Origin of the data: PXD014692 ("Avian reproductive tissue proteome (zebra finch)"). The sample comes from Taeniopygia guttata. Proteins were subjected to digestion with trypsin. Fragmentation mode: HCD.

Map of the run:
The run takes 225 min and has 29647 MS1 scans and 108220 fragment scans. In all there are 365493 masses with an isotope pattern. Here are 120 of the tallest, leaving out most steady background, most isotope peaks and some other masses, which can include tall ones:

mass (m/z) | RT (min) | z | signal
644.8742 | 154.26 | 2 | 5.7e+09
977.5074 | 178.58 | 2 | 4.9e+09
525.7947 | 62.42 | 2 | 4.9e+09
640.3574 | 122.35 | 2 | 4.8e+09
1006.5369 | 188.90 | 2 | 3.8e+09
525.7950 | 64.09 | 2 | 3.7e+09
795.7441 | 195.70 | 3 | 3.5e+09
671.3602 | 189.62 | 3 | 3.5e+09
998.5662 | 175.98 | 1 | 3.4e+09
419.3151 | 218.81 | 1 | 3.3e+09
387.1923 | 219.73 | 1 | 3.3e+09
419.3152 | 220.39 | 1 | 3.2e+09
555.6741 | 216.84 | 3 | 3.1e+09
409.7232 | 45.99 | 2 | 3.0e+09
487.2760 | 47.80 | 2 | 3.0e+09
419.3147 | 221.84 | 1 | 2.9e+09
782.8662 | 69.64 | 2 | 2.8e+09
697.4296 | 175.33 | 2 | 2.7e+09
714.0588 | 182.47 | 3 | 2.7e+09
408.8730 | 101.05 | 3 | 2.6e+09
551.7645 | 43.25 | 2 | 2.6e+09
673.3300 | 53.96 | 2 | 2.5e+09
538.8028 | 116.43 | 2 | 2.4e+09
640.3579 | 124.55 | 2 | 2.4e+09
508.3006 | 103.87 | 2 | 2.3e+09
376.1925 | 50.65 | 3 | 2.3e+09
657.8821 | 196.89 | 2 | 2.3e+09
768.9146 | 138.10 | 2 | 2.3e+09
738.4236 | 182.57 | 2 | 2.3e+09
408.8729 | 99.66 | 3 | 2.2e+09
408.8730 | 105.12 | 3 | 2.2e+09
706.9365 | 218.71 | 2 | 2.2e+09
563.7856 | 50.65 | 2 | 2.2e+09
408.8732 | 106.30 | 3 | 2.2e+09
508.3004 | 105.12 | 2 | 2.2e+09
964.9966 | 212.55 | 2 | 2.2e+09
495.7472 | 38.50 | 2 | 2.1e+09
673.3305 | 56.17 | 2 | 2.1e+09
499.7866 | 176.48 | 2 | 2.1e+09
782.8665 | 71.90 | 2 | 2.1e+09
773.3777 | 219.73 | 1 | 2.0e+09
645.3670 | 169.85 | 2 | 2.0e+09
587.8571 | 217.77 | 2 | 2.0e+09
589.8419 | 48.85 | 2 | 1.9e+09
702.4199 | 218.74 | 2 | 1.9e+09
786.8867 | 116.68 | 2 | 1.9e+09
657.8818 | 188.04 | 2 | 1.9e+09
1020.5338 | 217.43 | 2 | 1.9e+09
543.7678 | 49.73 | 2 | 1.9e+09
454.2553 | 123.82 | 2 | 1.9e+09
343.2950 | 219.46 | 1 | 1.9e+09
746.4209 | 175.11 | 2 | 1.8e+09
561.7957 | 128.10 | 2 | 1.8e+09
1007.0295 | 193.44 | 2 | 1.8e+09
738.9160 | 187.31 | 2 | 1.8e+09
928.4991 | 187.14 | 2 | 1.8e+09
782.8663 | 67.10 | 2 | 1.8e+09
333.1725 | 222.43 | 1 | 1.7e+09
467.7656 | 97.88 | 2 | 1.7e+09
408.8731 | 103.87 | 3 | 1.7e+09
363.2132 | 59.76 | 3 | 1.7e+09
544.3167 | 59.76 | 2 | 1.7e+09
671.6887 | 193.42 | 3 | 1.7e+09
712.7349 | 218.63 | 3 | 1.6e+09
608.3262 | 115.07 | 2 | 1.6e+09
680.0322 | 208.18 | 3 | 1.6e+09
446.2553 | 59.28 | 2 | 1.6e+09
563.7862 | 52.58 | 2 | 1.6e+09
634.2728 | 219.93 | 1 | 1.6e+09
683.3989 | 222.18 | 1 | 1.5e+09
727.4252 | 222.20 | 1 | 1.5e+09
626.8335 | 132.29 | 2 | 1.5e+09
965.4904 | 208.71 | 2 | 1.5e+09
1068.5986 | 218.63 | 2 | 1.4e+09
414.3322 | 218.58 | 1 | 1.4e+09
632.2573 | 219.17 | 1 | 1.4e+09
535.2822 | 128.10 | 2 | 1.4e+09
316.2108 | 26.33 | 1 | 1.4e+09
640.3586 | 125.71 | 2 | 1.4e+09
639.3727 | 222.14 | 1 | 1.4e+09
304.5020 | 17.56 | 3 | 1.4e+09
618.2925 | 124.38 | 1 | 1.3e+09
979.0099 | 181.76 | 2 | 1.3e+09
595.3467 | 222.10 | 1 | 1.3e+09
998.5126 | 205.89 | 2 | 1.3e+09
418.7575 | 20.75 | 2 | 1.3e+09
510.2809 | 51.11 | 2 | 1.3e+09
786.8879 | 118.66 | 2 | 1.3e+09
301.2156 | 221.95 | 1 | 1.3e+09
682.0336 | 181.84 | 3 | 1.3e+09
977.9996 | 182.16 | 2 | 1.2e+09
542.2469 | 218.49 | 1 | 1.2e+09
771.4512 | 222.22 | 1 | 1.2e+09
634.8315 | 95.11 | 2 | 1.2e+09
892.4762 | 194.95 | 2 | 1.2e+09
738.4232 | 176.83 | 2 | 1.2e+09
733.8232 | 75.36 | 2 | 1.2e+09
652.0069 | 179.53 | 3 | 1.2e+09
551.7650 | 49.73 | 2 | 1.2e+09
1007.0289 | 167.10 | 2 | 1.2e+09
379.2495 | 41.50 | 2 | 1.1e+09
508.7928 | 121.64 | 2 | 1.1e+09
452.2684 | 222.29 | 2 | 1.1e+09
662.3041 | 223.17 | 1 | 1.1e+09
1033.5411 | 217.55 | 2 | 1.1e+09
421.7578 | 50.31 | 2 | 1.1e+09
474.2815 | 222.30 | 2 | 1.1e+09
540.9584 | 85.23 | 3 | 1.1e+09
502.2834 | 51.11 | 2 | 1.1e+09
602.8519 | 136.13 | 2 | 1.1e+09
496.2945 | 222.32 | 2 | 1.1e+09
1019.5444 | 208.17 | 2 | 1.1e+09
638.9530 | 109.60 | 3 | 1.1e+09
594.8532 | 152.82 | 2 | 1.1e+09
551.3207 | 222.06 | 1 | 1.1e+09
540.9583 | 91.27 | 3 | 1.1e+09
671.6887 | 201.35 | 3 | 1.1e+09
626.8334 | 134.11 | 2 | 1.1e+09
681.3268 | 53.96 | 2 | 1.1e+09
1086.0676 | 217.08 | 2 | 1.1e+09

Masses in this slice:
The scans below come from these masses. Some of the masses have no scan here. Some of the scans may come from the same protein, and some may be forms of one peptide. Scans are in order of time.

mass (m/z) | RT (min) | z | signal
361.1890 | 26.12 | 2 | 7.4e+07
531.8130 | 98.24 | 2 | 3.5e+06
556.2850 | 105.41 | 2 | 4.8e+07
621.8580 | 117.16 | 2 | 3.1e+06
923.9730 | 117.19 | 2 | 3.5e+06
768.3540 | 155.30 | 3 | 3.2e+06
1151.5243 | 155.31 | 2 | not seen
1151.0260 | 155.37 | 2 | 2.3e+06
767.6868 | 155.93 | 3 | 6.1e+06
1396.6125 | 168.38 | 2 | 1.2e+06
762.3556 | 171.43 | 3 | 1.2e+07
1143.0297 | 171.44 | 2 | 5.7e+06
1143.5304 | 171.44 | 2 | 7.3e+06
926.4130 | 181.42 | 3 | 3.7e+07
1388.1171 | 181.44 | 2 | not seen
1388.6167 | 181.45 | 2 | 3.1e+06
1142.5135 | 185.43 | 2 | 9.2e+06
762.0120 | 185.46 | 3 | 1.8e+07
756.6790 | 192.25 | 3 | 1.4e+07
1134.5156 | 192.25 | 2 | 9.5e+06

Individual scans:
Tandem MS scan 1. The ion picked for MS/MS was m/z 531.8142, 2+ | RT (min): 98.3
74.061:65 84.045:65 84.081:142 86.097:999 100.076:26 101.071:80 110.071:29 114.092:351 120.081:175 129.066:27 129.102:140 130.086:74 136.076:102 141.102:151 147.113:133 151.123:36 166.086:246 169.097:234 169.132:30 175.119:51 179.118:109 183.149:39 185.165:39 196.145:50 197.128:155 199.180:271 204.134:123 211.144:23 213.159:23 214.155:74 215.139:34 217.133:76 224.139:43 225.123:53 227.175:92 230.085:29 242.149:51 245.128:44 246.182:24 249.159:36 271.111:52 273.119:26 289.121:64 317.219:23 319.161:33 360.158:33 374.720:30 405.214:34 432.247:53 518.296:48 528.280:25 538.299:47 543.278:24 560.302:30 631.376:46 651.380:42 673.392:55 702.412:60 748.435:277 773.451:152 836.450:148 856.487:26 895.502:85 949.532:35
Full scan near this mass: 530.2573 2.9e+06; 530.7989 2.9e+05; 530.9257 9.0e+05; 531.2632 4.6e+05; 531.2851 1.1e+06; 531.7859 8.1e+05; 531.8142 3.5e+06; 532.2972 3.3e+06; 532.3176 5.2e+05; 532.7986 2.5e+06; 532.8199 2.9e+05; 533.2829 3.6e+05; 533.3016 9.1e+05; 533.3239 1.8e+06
Proposed sequence: ILYLQLGDK
Certainty: near certain
From: Tetraspanin (CD81, A0A674GNI5)
Identified fragments:
imm. Q-NH3 84.045
imm. K-NH3 84.081
imm. L/I 86.097
imm. Q 101.071
y1-H2O 129.102
y1-NH3 130.086
imm. Y 136.076
y1 147.113
a2 199.180
b2 227.175
y3 319.161
internal YLQ 405.214
y4 432.247
internal LYLQ 518.296
y5-NH3 543.278
y5 560.302
b5 631.376
y6 673.392
y7 836.450
y8 949.532

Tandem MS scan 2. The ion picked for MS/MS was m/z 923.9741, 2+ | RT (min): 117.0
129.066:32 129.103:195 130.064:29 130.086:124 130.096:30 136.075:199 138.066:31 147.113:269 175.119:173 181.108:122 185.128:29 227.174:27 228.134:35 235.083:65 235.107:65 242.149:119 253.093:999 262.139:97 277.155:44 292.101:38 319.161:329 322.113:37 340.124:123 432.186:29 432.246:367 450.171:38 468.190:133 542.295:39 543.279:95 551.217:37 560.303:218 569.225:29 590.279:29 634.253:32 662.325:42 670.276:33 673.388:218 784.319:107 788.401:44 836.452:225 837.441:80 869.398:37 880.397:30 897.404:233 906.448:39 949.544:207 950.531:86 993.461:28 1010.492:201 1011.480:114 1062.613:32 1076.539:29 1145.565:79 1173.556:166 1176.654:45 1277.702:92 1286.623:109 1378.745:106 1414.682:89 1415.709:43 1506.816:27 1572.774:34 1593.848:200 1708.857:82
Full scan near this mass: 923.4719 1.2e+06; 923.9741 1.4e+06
Proposed sequence: HDSQTTNILYLQLGDK at M+1
Certainty: near certain
From: Tetraspanin (CD81, A0A674GNI5)
Identified fragments:
y1-H2O 129.103
y1-NH3 130.086
imm. Y 136.075
y1 147.113
internal IL 227.174
internal NI 228.134
b2-H2O 235.083
internal LQ 242.149
b2 253.093
y2 262.139
internal LY 277.155
y3 319.161
b3-H2O 322.113
b3 340.124
y4 432.246
b4-H2O 450.171
b4 468.190
y5-H2O 542.295
y5-NH3 543.279
b5-H2O 551.217
y5 560.303
b5 569.225
b6 670.276
y6 673.388
b7 784.319
y7 836.452
b8-NH3 880.397
b8 897.404
y8 949.544
b9-NH3 993.461
b9 1010.492
y9 1062.613
b10 1173.556
y10 1176.654
y11 1277.702
b11 1286.623
y12 1378.745
b12 1414.682
y13 1506.816
y14 1593.848
y15 1708.857

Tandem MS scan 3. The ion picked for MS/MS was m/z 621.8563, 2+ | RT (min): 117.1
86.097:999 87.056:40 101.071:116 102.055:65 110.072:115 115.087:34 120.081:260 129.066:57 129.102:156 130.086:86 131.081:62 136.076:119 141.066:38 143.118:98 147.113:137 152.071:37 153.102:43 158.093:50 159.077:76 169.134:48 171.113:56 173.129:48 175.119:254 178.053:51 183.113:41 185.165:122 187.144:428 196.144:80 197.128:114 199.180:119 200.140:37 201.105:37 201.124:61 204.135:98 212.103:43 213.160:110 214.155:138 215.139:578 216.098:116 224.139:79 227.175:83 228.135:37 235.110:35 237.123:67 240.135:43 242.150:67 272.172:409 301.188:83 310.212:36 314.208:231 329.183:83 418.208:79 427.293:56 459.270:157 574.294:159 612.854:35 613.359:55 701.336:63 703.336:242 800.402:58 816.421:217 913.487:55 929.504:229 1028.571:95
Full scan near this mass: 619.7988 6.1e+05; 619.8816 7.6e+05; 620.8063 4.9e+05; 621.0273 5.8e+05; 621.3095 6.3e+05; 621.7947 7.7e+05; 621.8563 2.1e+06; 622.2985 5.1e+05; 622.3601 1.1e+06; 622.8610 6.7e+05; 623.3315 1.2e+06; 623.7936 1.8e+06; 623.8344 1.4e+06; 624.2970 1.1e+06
Proposed sequence: TLVLLEN[Deamidated]GNLR
Certainty: near certain
From: Dolichyl-diphosphooligosaccharide--protein glycosyltransferase 48 kDa subunit (DDOST, H0YV45)
Identified fragments:
imm. L/I 86.097
imm. N 87.056
imm. E 102.055
y1-NH3 158.093
y1 175.119
internal LV-CO 185.165
a2 187.144
b2-H2O 197.128
internal LL-CO 199.180
internal NL-CO 200.140
internal LV 213.160
b2 215.139
internal LL 227.175
internal NL 228.135
b3 314.208
b4 427.293
y4 459.270
y5 574.294
precursor-H2O^2 612.854
y6 703.336
y7 816.421
y8 929.504
y9 1028.571

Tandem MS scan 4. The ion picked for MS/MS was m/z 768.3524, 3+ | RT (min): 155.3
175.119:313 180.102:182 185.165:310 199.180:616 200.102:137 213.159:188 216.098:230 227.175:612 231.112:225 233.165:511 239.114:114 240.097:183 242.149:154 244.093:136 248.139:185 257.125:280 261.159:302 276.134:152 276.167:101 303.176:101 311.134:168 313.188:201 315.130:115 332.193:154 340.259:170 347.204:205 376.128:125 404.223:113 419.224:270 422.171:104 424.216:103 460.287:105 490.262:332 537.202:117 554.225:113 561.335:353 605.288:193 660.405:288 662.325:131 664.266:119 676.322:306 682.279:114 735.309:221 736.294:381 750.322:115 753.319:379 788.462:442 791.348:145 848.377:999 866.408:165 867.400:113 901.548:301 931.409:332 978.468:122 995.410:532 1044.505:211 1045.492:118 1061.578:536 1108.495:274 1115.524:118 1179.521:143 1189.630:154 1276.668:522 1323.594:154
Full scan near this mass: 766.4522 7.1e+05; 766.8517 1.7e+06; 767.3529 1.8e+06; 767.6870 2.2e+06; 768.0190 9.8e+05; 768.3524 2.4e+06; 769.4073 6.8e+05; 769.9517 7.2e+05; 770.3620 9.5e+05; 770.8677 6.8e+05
Proposed sequence: QFYDQALQQALM[Oxidation]GDADASNAK at M+2
Certainty: very likely
Lower-ranked matches: QFYDQALQ[Deamidated]QALM[Oxidation]GDADASNAK at M+1 (long shot); QFYDQALQQ[Deamidated]ALM[Oxidation]GDADASNAK at M+1 (long shot)
From: Tetraspanin (CD81, A0A674GNI5)
Identified fragments under the best match:
internal GDA 244.093
a2 248.139
b2 276.134
internal QAL 313.188
internal DQA 315.130
y3 332.193
y4 419.224
b3-NH3 422.171
y5 490.262
b4-NH3 537.202
b4 554.225
y6 605.288
b5-H2O 664.266
y7 676.322
b5 682.279
b6-H2O 735.309
b6-NH3 736.294
b6 753.319
y8 791.348
y9 848.377
b7 866.408
y10-CH4SO 931.409
y10 995.410
y11 1108.495
y12 1179.521

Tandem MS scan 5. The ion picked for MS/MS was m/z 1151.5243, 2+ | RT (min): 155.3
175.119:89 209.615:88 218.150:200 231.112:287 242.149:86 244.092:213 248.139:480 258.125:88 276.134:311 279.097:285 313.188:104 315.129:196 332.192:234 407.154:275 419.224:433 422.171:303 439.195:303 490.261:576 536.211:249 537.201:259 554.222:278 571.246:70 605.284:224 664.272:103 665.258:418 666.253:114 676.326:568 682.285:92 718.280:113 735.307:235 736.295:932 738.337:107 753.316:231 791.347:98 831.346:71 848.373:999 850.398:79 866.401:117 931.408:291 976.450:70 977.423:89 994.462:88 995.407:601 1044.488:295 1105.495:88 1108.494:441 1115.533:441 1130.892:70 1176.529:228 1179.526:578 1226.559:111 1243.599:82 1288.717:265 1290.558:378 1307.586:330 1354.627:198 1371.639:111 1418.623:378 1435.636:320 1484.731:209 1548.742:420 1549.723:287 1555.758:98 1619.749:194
Proposed sequence: QFYDQALQQALM[Oxidation]GDADASNAK at M+1
Certainty: near certain
From: Tetraspanin (CD81, A0A674GNI5)
Identified fragments:
y2 218.150
internal LQ 242.149
internal DQ 244.092
a2 248.139
b2-H2O 258.125
b2 276.134
internal YD 279.097
internal QAL 313.188
internal DQA 315.129
y3 332.192
internal YDQ 407.154
y4 419.224
b3-NH3 422.171
b3 439.195
y5 490.261
b4-H2O 536.211
b4-NH3 537.201
b4 554.222
y6 605.284
b5-H2O 664.272
b5-NH3 665.258
y7 676.326
b5 682.285
b6-H2O 735.307
b6-NH3 736.295
b6 753.316
y8 791.347
y9-NH3 831.346
y9 848.373
b7 866.401
y10-CH4SO 931.408
b8-H2O 976.450
b8-NH3 977.423
b8 994.462
y10 995.407
y11-CH4SO 1044.488
b9-NH3 1105.495
y11 1108.494
y12-CH4SO 1115.533
b10-NH3 1176.529
y12 1179.526
y13-NH3 1290.558
y13 1307.586
y14-CH4SO 1371.639
y14-NH3 1418.623
y14 1435.636
y15-CH4SO 1484.731
y15 1548.742
y16-CH4SO 1555.758
y16 1619.749

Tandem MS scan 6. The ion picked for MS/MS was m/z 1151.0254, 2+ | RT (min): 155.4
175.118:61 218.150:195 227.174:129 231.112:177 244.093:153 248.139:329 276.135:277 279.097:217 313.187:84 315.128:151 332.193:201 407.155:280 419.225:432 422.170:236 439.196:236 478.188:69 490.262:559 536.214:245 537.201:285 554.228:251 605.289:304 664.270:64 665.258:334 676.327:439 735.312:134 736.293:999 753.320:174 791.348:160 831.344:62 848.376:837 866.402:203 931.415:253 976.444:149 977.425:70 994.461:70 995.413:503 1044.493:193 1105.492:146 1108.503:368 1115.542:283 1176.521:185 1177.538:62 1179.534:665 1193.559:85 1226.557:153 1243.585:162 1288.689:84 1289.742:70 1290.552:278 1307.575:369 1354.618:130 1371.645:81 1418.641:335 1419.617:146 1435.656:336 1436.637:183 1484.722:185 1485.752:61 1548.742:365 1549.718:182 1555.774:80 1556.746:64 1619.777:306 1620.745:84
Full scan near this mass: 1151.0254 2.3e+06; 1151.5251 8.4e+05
Proposed sequence: QFYDQALQQALM[Oxidation]GDADASNAK
Certainty: near certain
From: Tetraspanin (CD81, A0A674GNI5)
Identified fragments:
y2 218.150
internal DQ 244.093
a2 248.139
b2 276.135
internal YD 279.097
internal QAL 313.187
internal DQA 315.128
y3 332.193
internal YDQ 407.155
y4 419.225
b3-NH3 422.170
b3 439.196
y5 490.262
b4-H2O 536.214
b4-NH3 537.201
b4 554.228
y6 605.289
b5-H2O 664.270
b5-NH3 665.258
y7 676.327
b6-H2O 735.312
b6-NH3 736.293
b6 753.320
y8 791.348
y9-NH3 831.344
y9 848.376
b7 866.402
y10-CH4SO 931.415
b8-H2O 976.444
b8-NH3 977.425
b8 994.461
y10 995.413
y11-CH4SO 1044.493
b9-NH3 1105.492
y11 1108.503
b10-NH3 1176.521
y12 1179.534
b10 1193.559
y13-CH4SO 1243.585
y13-NH3 1290.552
y13 1307.575
y14-CH4SO 1371.645
y14-NH3 1418.641
y14 1435.656
b12-NH3 1436.637
y15 1548.742
y16-CH4SO 1555.774
y16 1619.777

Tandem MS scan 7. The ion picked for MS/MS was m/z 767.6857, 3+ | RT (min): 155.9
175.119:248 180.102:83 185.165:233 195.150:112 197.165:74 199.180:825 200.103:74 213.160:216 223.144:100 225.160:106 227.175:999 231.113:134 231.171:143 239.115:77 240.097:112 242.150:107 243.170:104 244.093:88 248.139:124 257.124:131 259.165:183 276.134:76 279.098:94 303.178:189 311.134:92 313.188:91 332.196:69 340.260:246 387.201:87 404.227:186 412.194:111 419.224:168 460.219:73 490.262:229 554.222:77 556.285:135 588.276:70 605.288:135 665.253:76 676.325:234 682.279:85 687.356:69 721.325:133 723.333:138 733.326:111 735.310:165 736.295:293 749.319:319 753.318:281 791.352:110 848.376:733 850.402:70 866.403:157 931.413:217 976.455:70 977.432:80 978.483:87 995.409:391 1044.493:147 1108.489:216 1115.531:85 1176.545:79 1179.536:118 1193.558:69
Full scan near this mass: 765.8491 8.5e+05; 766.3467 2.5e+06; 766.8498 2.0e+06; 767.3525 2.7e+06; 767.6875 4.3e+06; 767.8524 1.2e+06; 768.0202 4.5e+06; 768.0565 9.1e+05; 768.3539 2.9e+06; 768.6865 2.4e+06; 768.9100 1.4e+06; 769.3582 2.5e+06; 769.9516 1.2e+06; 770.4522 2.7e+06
The same neutral mass as scan 6, in a different charge state. Recurring here: scan 6's y5, y6, y7, y8, y9, y10, y11 and y12.
Proposed sequence: QFYDQALQQALM[Oxidation]GDADASNAK
Certainty: near certain
From: Tetraspanin (CD81, A0A674GNI5)
Identified fragments:
internal GDA 244.093
a2 248.139
b2 276.134
internal QAL 313.188
y3 332.196
y4 419.224
internal QALM[Oxidation] 460.219
y5 490.262
b4 554.222
y6 605.288
b5-NH3 665.253
y7 676.325
b5 682.279
b6-H2O 735.310
b6-NH3 736.295
b6 753.318
y8 791.352
y9 848.376
b7 866.403
y10-CH4SO 931.413
b8-H2O 976.455
b8-NH3 977.432
y10 995.409
y11-CH4SO 1044.493
y11 1108.489
y12-CH4SO 1115.531
y12 1179.536
b10 1193.558

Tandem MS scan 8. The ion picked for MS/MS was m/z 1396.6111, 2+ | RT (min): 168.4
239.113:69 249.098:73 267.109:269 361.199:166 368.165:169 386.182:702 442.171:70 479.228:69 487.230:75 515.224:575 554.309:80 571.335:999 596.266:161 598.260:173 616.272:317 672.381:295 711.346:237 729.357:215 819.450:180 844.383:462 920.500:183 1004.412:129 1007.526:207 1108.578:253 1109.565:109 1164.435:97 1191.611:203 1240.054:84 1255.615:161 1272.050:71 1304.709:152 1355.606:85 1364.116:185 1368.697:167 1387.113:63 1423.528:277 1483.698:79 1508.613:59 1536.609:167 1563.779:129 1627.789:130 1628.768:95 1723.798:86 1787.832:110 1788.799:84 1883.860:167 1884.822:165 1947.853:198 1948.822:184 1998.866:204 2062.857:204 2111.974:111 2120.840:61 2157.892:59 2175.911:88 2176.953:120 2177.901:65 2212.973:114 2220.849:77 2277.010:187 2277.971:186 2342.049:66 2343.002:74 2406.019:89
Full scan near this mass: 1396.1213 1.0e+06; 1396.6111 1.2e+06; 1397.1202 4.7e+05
Proposed sequence: TFHETLDC[Carbamidomethyl]C[Carbamidomethyl]GSDIM[Oxidation]TSTFTPLWR at M+1
Certainty: near certain
From: Tetraspanin (CD81, A0A674GNI5)
Identified fragments:
internal HE-CO 239.113
internal HE-H2O 249.098
internal HE 267.109
y2 361.199
b3 386.182
a4 487.230
b4 515.224
y4-NH3 554.309
y4 571.335
b5-H2O 598.260
b5 616.272
y5 672.381
b6-H2O 711.346
b6 729.357
y6 819.450
b7 844.383
y7 920.500
b8 1004.412
y8 1007.526
y9 1108.578
b9 1164.435
y10-CH4SO 1191.611
y21-CH4SO^2 1240.054
y10 1255.615
y21^2 1272.050
precursor-CH4SO^2 1364.116
y11 1368.697
precursor-H2O^2 1387.113
b12 1423.528
a13 1508.613
b13 1536.609
y14-CH4SO 1563.779
y14 1627.789
y15 1787.832
y16 1947.853
y17-CH4SO 1998.866
y17 2062.857
y19 2277.010
y20-CH4SO 2342.049
y20 2406.019

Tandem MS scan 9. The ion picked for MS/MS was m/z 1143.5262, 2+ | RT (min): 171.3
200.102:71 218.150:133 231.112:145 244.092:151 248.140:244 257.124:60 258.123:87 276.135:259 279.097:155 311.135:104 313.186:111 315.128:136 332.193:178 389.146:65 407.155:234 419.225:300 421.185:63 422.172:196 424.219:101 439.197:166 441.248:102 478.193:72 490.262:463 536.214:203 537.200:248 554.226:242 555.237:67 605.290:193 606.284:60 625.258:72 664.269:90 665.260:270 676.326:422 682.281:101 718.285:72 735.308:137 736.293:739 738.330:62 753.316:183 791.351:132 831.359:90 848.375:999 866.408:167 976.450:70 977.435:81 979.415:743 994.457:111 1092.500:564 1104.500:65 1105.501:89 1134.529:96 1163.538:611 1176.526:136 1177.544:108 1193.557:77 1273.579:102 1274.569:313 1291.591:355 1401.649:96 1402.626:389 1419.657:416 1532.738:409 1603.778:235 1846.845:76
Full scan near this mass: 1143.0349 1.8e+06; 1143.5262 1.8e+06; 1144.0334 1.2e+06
Proposed sequence: QFYDQALQQALMGDADASNAK at M+1
Certainty: near certain
From: Tetraspanin (CD81, A0A674GNI5)
Identified fragments:
internal QA 200.102
y2 218.150
internal DQ 244.092
a2 248.140
internal QQ 257.124
b2-H2O 258.123
b2 276.135
internal YD 279.097
internal QAL 313.186
internal DQA 315.128
y3 332.193
internal YDQ 407.155
y4 419.225
b3-H2O 421.185
b3-NH3 422.172
b3 439.197
internal QALQ 441.248
internal YDQA 478.193
y5 490.262
b4-H2O 536.214
b4-NH3 537.200
b4 554.226
y6 605.290
b5-H2O 664.269
b5-NH3 665.260
y7 676.326
b5 682.281
b6-H2O 735.308
b6-NH3 736.293
b6 753.316
y8 791.351
y9 848.375
b7 866.408
b8-H2O 976.450
b8-NH3 977.435
y10 979.415
b8 994.457
y11 1092.500
b9-H2O 1104.500
b9-NH3 1105.501
y12 1163.538
b10-NH3 1176.526
b10 1193.557
y13-H2O 1273.579
y13-NH3 1274.569
y13 1291.591
y14-H2O 1401.649
y14-NH3 1402.626
y14 1419.657
y15 1532.738
y16 1603.778
y18 1846.845

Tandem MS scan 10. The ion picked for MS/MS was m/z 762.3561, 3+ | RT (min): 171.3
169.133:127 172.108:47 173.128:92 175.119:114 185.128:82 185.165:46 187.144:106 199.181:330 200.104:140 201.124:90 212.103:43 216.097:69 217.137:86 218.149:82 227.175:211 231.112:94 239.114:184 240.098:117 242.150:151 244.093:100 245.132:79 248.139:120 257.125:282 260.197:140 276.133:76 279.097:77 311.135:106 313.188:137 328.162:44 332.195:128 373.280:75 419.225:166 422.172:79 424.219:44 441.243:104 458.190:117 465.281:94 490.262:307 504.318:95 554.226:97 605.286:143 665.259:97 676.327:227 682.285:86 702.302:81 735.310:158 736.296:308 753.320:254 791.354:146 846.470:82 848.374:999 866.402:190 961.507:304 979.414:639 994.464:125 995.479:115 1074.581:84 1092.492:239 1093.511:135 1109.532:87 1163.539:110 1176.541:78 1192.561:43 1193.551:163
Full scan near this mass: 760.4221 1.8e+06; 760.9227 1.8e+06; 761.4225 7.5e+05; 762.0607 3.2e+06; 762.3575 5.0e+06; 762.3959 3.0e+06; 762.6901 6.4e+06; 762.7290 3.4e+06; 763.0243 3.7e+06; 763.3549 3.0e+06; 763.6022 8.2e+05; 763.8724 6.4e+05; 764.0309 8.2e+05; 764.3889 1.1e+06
Compared with scan 7, the neutral mass is about 15.99 Da lighter. Shared peaks include scan 7's b10, y3, y4, y5, y6, y7, y8 and y9. Shifted by that mass: scan 7's y10 to 979.414, y11 to 1092.492, y12 to 1163.539.
Proposed sequence: QFYDQALQQALMGDADASNAK
Certainty: near certain
From: Tetraspanin (CD81, A0A674GNI5)
Identified fragments:
internal QA-CO 172.108
internal AL 185.128
internal QA 200.104
y2-NH3 201.124
internal DQ-CO 216.097
internal LM-CO 217.137
y2 218.149
internal LQ 242.150
internal DQ 244.093
internal LM 245.132
a2 248.139
internal QQ 257.125
b2 276.133
internal YD 279.097
internal QAL 313.188
internal QQA 328.162
y3 332.195
y4 419.225
b3-NH3 422.172
internal QALQ 441.243
y5 490.262
b4 554.226
y6 605.286
b5-NH3 665.259
y7 676.327
b5 682.285
b6-H2O 735.310
b6-NH3 736.296
b6 753.320
y8 791.354
y9 848.374
b7 866.402
y10 979.414
b8 994.464
y11 1092.492
y12 1163.539
b10-NH3 1176.541
b10 1193.551

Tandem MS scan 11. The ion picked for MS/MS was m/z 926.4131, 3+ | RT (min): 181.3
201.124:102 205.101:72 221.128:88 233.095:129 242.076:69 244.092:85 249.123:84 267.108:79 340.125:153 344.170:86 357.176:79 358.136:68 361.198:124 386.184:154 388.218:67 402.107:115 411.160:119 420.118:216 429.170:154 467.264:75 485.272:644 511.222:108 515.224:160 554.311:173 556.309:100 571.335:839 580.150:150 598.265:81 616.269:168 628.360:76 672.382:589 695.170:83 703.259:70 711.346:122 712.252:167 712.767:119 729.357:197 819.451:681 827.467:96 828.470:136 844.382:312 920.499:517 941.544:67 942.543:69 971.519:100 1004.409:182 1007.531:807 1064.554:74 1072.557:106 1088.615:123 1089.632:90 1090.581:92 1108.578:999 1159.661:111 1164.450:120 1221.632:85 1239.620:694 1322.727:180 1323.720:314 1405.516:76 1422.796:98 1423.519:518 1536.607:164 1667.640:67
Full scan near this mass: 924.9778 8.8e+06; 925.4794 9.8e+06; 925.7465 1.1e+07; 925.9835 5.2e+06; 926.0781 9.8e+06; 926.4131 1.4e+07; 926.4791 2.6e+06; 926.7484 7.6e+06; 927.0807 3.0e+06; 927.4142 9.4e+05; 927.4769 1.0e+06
Proposed sequence: TFHETLDC[Carbamidomethyl]C[Carbamidomethyl]GSDIMTSTFTPLWR at M+2
Certainty: near certain
From: Tetraspanin (CD81, A0A674GNI5)
Identified fragments:
internal MT-CO 205.101
a2 221.128
internal MT 233.095
b2 249.123
internal HE 267.108
y2-NH3 344.170
y2 361.198
b3 386.184
internal C[Carbamidomethyl]GSD 420.118
b4 515.224
y4-NH3 554.311
y4 571.335
b5-H2O 598.265
b5 616.269
y5 672.382
b12-H2O^2 703.259
b6-H2O 711.346
b6 729.357
y6 819.451
b7 844.382
y7 920.499
b8 1004.409
y8 1007.531
y9 1108.578
b9 1164.450
y10 1239.620
b12-H2O 1405.516
b12 1423.519
b13 1536.607
b14 1667.640

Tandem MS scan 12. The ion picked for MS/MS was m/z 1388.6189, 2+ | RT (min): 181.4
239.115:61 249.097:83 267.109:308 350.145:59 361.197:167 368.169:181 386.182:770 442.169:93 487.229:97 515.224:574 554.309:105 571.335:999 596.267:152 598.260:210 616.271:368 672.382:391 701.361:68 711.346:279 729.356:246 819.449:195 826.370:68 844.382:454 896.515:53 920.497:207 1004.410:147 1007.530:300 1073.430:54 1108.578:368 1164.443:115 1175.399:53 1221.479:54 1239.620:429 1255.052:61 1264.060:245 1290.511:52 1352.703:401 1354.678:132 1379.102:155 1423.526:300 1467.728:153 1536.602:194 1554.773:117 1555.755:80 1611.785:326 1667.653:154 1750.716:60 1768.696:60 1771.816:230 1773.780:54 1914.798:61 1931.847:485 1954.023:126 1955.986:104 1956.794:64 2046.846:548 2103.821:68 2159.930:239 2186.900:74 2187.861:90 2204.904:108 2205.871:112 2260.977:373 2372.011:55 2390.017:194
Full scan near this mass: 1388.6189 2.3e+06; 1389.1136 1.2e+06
Proposed sequence: TFHETLDC[Carbamidomethyl]C[Carbamidomethyl]GSDIMTSTFTPLWR at M+1
Certainty: near certain
From: Tetraspanin (CD81, A0A674GNI5)
Identified fragments:
internal HE-CO 239.115
internal HE-H2O 249.097
internal HE 267.109
y2 361.197
b3-H2O 368.169
b3 386.182
a4 487.229
b4 515.224
y4-NH3 554.309
y4 571.335
b5-H2O 598.260
b5 616.271
y5 672.382
a6 701.361
b6-H2O 711.346
b6 729.356
y6 819.449
b7-H2O 826.370
b7 844.382
y7 920.497
b8 1004.410
y8 1007.530
y9 1108.578
b9 1164.443
b10 1221.479
y10 1239.620
y21-H2O^2 1255.052
y21^2 1264.060
y11 1352.703
precursor-H2O^2 1379.102
b12 1423.526
y12 1467.728
b13 1536.602
y13 1554.773
y14 1611.785
b14 1667.653
b15 1768.696
y15 1771.816
y16-NH3 1914.798
y16 1931.847
b17 1956.794
b18 2103.821
y18 2159.930
b19-H2O 2186.900
b19 2204.904
y19 2260.977
y20-H2O 2372.011
y20 2390.017

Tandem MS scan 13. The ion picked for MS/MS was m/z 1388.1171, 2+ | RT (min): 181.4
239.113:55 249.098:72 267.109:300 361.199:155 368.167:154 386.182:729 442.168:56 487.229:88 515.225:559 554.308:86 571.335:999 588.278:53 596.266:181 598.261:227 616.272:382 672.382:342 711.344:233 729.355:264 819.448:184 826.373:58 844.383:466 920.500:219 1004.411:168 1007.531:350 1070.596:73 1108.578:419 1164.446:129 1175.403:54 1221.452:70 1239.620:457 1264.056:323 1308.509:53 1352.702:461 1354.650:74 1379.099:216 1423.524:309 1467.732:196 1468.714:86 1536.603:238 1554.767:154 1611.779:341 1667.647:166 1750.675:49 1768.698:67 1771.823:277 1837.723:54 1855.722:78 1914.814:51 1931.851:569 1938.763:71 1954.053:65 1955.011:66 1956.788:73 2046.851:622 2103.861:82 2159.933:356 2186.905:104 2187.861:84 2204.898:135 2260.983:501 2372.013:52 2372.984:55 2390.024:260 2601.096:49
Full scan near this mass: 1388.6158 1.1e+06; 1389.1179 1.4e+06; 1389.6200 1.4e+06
Proposed sequence: TFHETLDC[Carbamidomethyl]C[Carbamidomethyl]GSDIMTSTFTPLWR
Certainty: near certain
From: Tetraspanin (CD81, A0A674GNI5)
Identified fragments:
internal HE-CO 239.113
internal HE-H2O 249.098
internal HE 267.109
y2 361.199
b3-H2O 368.167
b3 386.182
a4 487.229
b4 515.225
y4-NH3 554.308
y4 571.335
a5 588.278
b5-H2O 598.261
b5 616.272
y5 672.382
b6-H2O 711.344
b6 729.355
y6 819.448
b7-H2O 826.373
b7 844.383
y7 920.500
b8 1004.411
y8 1007.531
y9 1108.578
b9 1164.446
b10 1221.452
y10 1239.620
y21^2 1264.056
b11 1308.509
y11 1352.702
precursor-H2O^2 1379.099
b12 1423.524
y12 1467.732
b13 1536.603
y13 1554.767
y14 1611.779
b14 1667.647
b15-H2O 1750.675
b15 1768.698
y15 1771.823
b16-H2O 1837.723
b16 1855.722
y16-NH3 1914.814
y16 1931.851
b17-H2O 1938.763
b17 1956.788
y17 2046.851
b18 2103.861
y18 2159.933
b19-H2O 2186.905
b19 2204.898
y19 2260.983
y20-H2O 2372.013
y20 2390.024
b22 2601.096

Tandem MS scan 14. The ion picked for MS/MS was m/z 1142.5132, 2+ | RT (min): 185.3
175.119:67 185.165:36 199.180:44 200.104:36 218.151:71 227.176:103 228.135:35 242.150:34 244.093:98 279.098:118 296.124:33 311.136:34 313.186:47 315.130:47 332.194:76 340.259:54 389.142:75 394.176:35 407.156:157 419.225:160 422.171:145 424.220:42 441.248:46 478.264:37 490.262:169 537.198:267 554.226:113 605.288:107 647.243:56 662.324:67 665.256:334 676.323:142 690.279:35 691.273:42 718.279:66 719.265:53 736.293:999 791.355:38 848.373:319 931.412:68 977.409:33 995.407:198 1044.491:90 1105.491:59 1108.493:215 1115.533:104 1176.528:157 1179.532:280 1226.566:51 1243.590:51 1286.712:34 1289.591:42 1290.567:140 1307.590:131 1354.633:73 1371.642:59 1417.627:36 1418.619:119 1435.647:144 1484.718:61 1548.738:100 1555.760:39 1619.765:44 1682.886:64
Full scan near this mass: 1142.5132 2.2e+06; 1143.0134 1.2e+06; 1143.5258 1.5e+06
Against scan 7, this peptide measures about 17.02 Da lighter. Shared peaks include that scan's y5, y6, y7, y8, y9, y10, y11 and y12. Moved by the same mass: scan 7's b4 to 537.198, b5 to 665.256, b6 to 736.293, b10 to 1176.528.
Proposed sequence: [Gln->pyro-Glu]-QFYDQALQQALM[Oxidation]GDADASNAK
Certainty: near certain
From: Tetraspanin (CD81, A0A674GNI5)
Identified fragments:
internal QA 200.104
y2 218.151
internal LQ 242.150
internal DQ 244.093
internal YD 279.098
internal FY 311.136
internal QAL 313.186
internal DQA 315.130
y3 332.194
a3 394.176
internal YDQ 407.156
y4 419.225
b3 422.171
internal QALQ 441.248
y5 490.262
b4 537.198
internal FYDQ 554.226
y6 605.288
b5-H2O 647.243
b5 665.256
y7 676.323
b6-H2O 718.279
b6-NH3 719.265
b6 736.293
y8 791.355
y9 848.373
y10-CH4SO 931.412
y10 995.407
y11-CH4SO 1044.491
b9 1105.491
y11 1108.493
y12-CH4SO 1115.533
b10 1176.528
y12 1179.532
y13-CH4SO 1243.590
y13-NH3 1290.567
y13 1307.590
y14-CH4SO 1371.642
y14-H2O 1417.627
y14 1435.647
y15 1548.738
y16-CH4SO 1555.760
y16 1619.765

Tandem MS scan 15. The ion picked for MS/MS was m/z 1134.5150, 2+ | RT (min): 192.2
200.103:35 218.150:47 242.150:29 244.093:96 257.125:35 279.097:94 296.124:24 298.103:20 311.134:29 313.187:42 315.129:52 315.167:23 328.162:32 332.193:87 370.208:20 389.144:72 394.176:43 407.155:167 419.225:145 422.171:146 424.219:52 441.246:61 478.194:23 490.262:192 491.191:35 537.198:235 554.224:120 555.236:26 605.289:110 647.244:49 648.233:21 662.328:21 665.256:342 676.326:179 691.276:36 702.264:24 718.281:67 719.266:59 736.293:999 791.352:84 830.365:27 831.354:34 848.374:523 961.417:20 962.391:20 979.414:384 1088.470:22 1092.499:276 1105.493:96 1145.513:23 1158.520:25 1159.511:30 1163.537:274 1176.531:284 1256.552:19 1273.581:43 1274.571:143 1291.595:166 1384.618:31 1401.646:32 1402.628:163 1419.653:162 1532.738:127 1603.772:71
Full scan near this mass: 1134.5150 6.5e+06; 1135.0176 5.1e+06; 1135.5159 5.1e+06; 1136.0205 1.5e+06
Against scan 14, this peptide measures about 16.00 Da lighter. The peaks in common include that scan's y2, y3, y4, y5, y6, y7, y8 and y9. Moved by the same mass: that scan's y10 to 979.414, y11 to 1092.499, y12 to 1163.537, y13 to 1291.595, y14 to 1419.653.
Proposed sequence: [Gln->pyro-Glu]-QFYDQALQQALMGDADASNAK
Certainty: near certain
From: Tetraspanin (CD81, A0A674GNI5)
Identified fragments:
internal QA 200.103
y2 218.150
internal LQ 242.150
internal DQ 244.093
internal QQ 257.125
internal YD 279.097
internal QAL 313.187
internal DQA 315.129
y3-NH3 315.167
internal QQA 328.162
y3 332.193
internal LQQ 370.208
a3 394.176
internal YDQ 407.155
y4 419.225
b3 422.171
internal QALQ 441.246
internal YDQA 478.194
y5 490.262
b4 537.198
internal FYDQ 554.224
y6 605.289
b5-H2O 647.244
b5-NH3 648.233
b5 665.256
y7 676.326
b6-H2O 718.281
b6-NH3 719.266
b6 736.293
y8 791.352
y9-H2O 830.365
y9 848.374
y10-NH3 962.391
y10 979.414
b9-NH3 1088.470
y11 1092.499
b9 1105.493
b10-H2O 1158.520
b10-NH3 1159.511
y12 1163.537
b10 1176.531
y13-H2O 1273.581
y13-NH3 1274.571
y13 1291.595
y14-H2O 1401.646
y14 1419.653
y15 1532.738
y16 1603.772

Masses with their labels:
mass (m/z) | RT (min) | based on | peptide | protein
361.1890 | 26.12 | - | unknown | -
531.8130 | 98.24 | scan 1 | ILYLQLGDK | CD81
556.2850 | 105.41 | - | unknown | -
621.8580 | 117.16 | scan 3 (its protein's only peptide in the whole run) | TLVLLEN[Deamidated]GNLR | DDOST (rests on one peptide)
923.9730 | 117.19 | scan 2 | HDSQTTNILYLQLGDK at M+1 | CD81
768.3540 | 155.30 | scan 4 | QFYDQALQQALM[Oxidation]GDADASNAK at M+2 | CD81
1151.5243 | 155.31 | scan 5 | QFYDQALQQALM[Oxidation]GDADASNAK at M+1 | CD81
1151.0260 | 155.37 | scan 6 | QFYDQALQQALM[Oxidation]GDADASNAK | CD81
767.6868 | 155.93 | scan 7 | QFYDQALQQALM[Oxidation]GDADASNAK | CD81
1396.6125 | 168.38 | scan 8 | TFHETLDC[Carbamidomethyl]C[Carbamidomethyl]GSDIM[Oxidation]TSTFTPLWR at M+1 | CD81
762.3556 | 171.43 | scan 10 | QFYDQALQQALMGDADASNAK | CD81
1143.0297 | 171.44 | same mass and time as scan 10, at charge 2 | QFYDQALQQALMGDADASNAK | CD81
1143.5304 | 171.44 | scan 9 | QFYDQALQQALMGDADASNAK at M+1 | CD81
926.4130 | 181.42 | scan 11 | TFHETLDC[Carbamidomethyl]C[Carbamidomethyl]GSDIMTSTFTPLWR at M+2 | CD81
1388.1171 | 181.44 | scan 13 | TFHETLDC[Carbamidomethyl]C[Carbamidomethyl]GSDIMTSTFTPLWR | CD81
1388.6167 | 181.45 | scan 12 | TFHETLDC[Carbamidomethyl]C[Carbamidomethyl]GSDIMTSTFTPLWR at M+1 | CD81
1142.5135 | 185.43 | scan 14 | [Gln->pyro-Glu]-QFYDQALQQALM[Oxidation]GDADASNAK | CD81
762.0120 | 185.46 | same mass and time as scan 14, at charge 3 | [Gln->pyro-Glu]-QFYDQALQQALM[Oxidation]GDADASNAK | CD81
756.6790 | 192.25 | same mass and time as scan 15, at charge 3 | [Gln->pyro-Glu]-QFYDQALQQALMGDADASNAK | CD81
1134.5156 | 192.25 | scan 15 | [Gln->pyro-Glu]-QFYDQALQQALMGDADASNAK | CD81

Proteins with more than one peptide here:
- Scans 1, 2, 4, 5, 6, 7, 8, 9, 10, 11, 12, 13, 14 and 15: 4 peptides of Tetraspanin (CD81, A0A674GNI5). These scans cover residues 37-52, 125-145 and 150-172 of its 236 residues.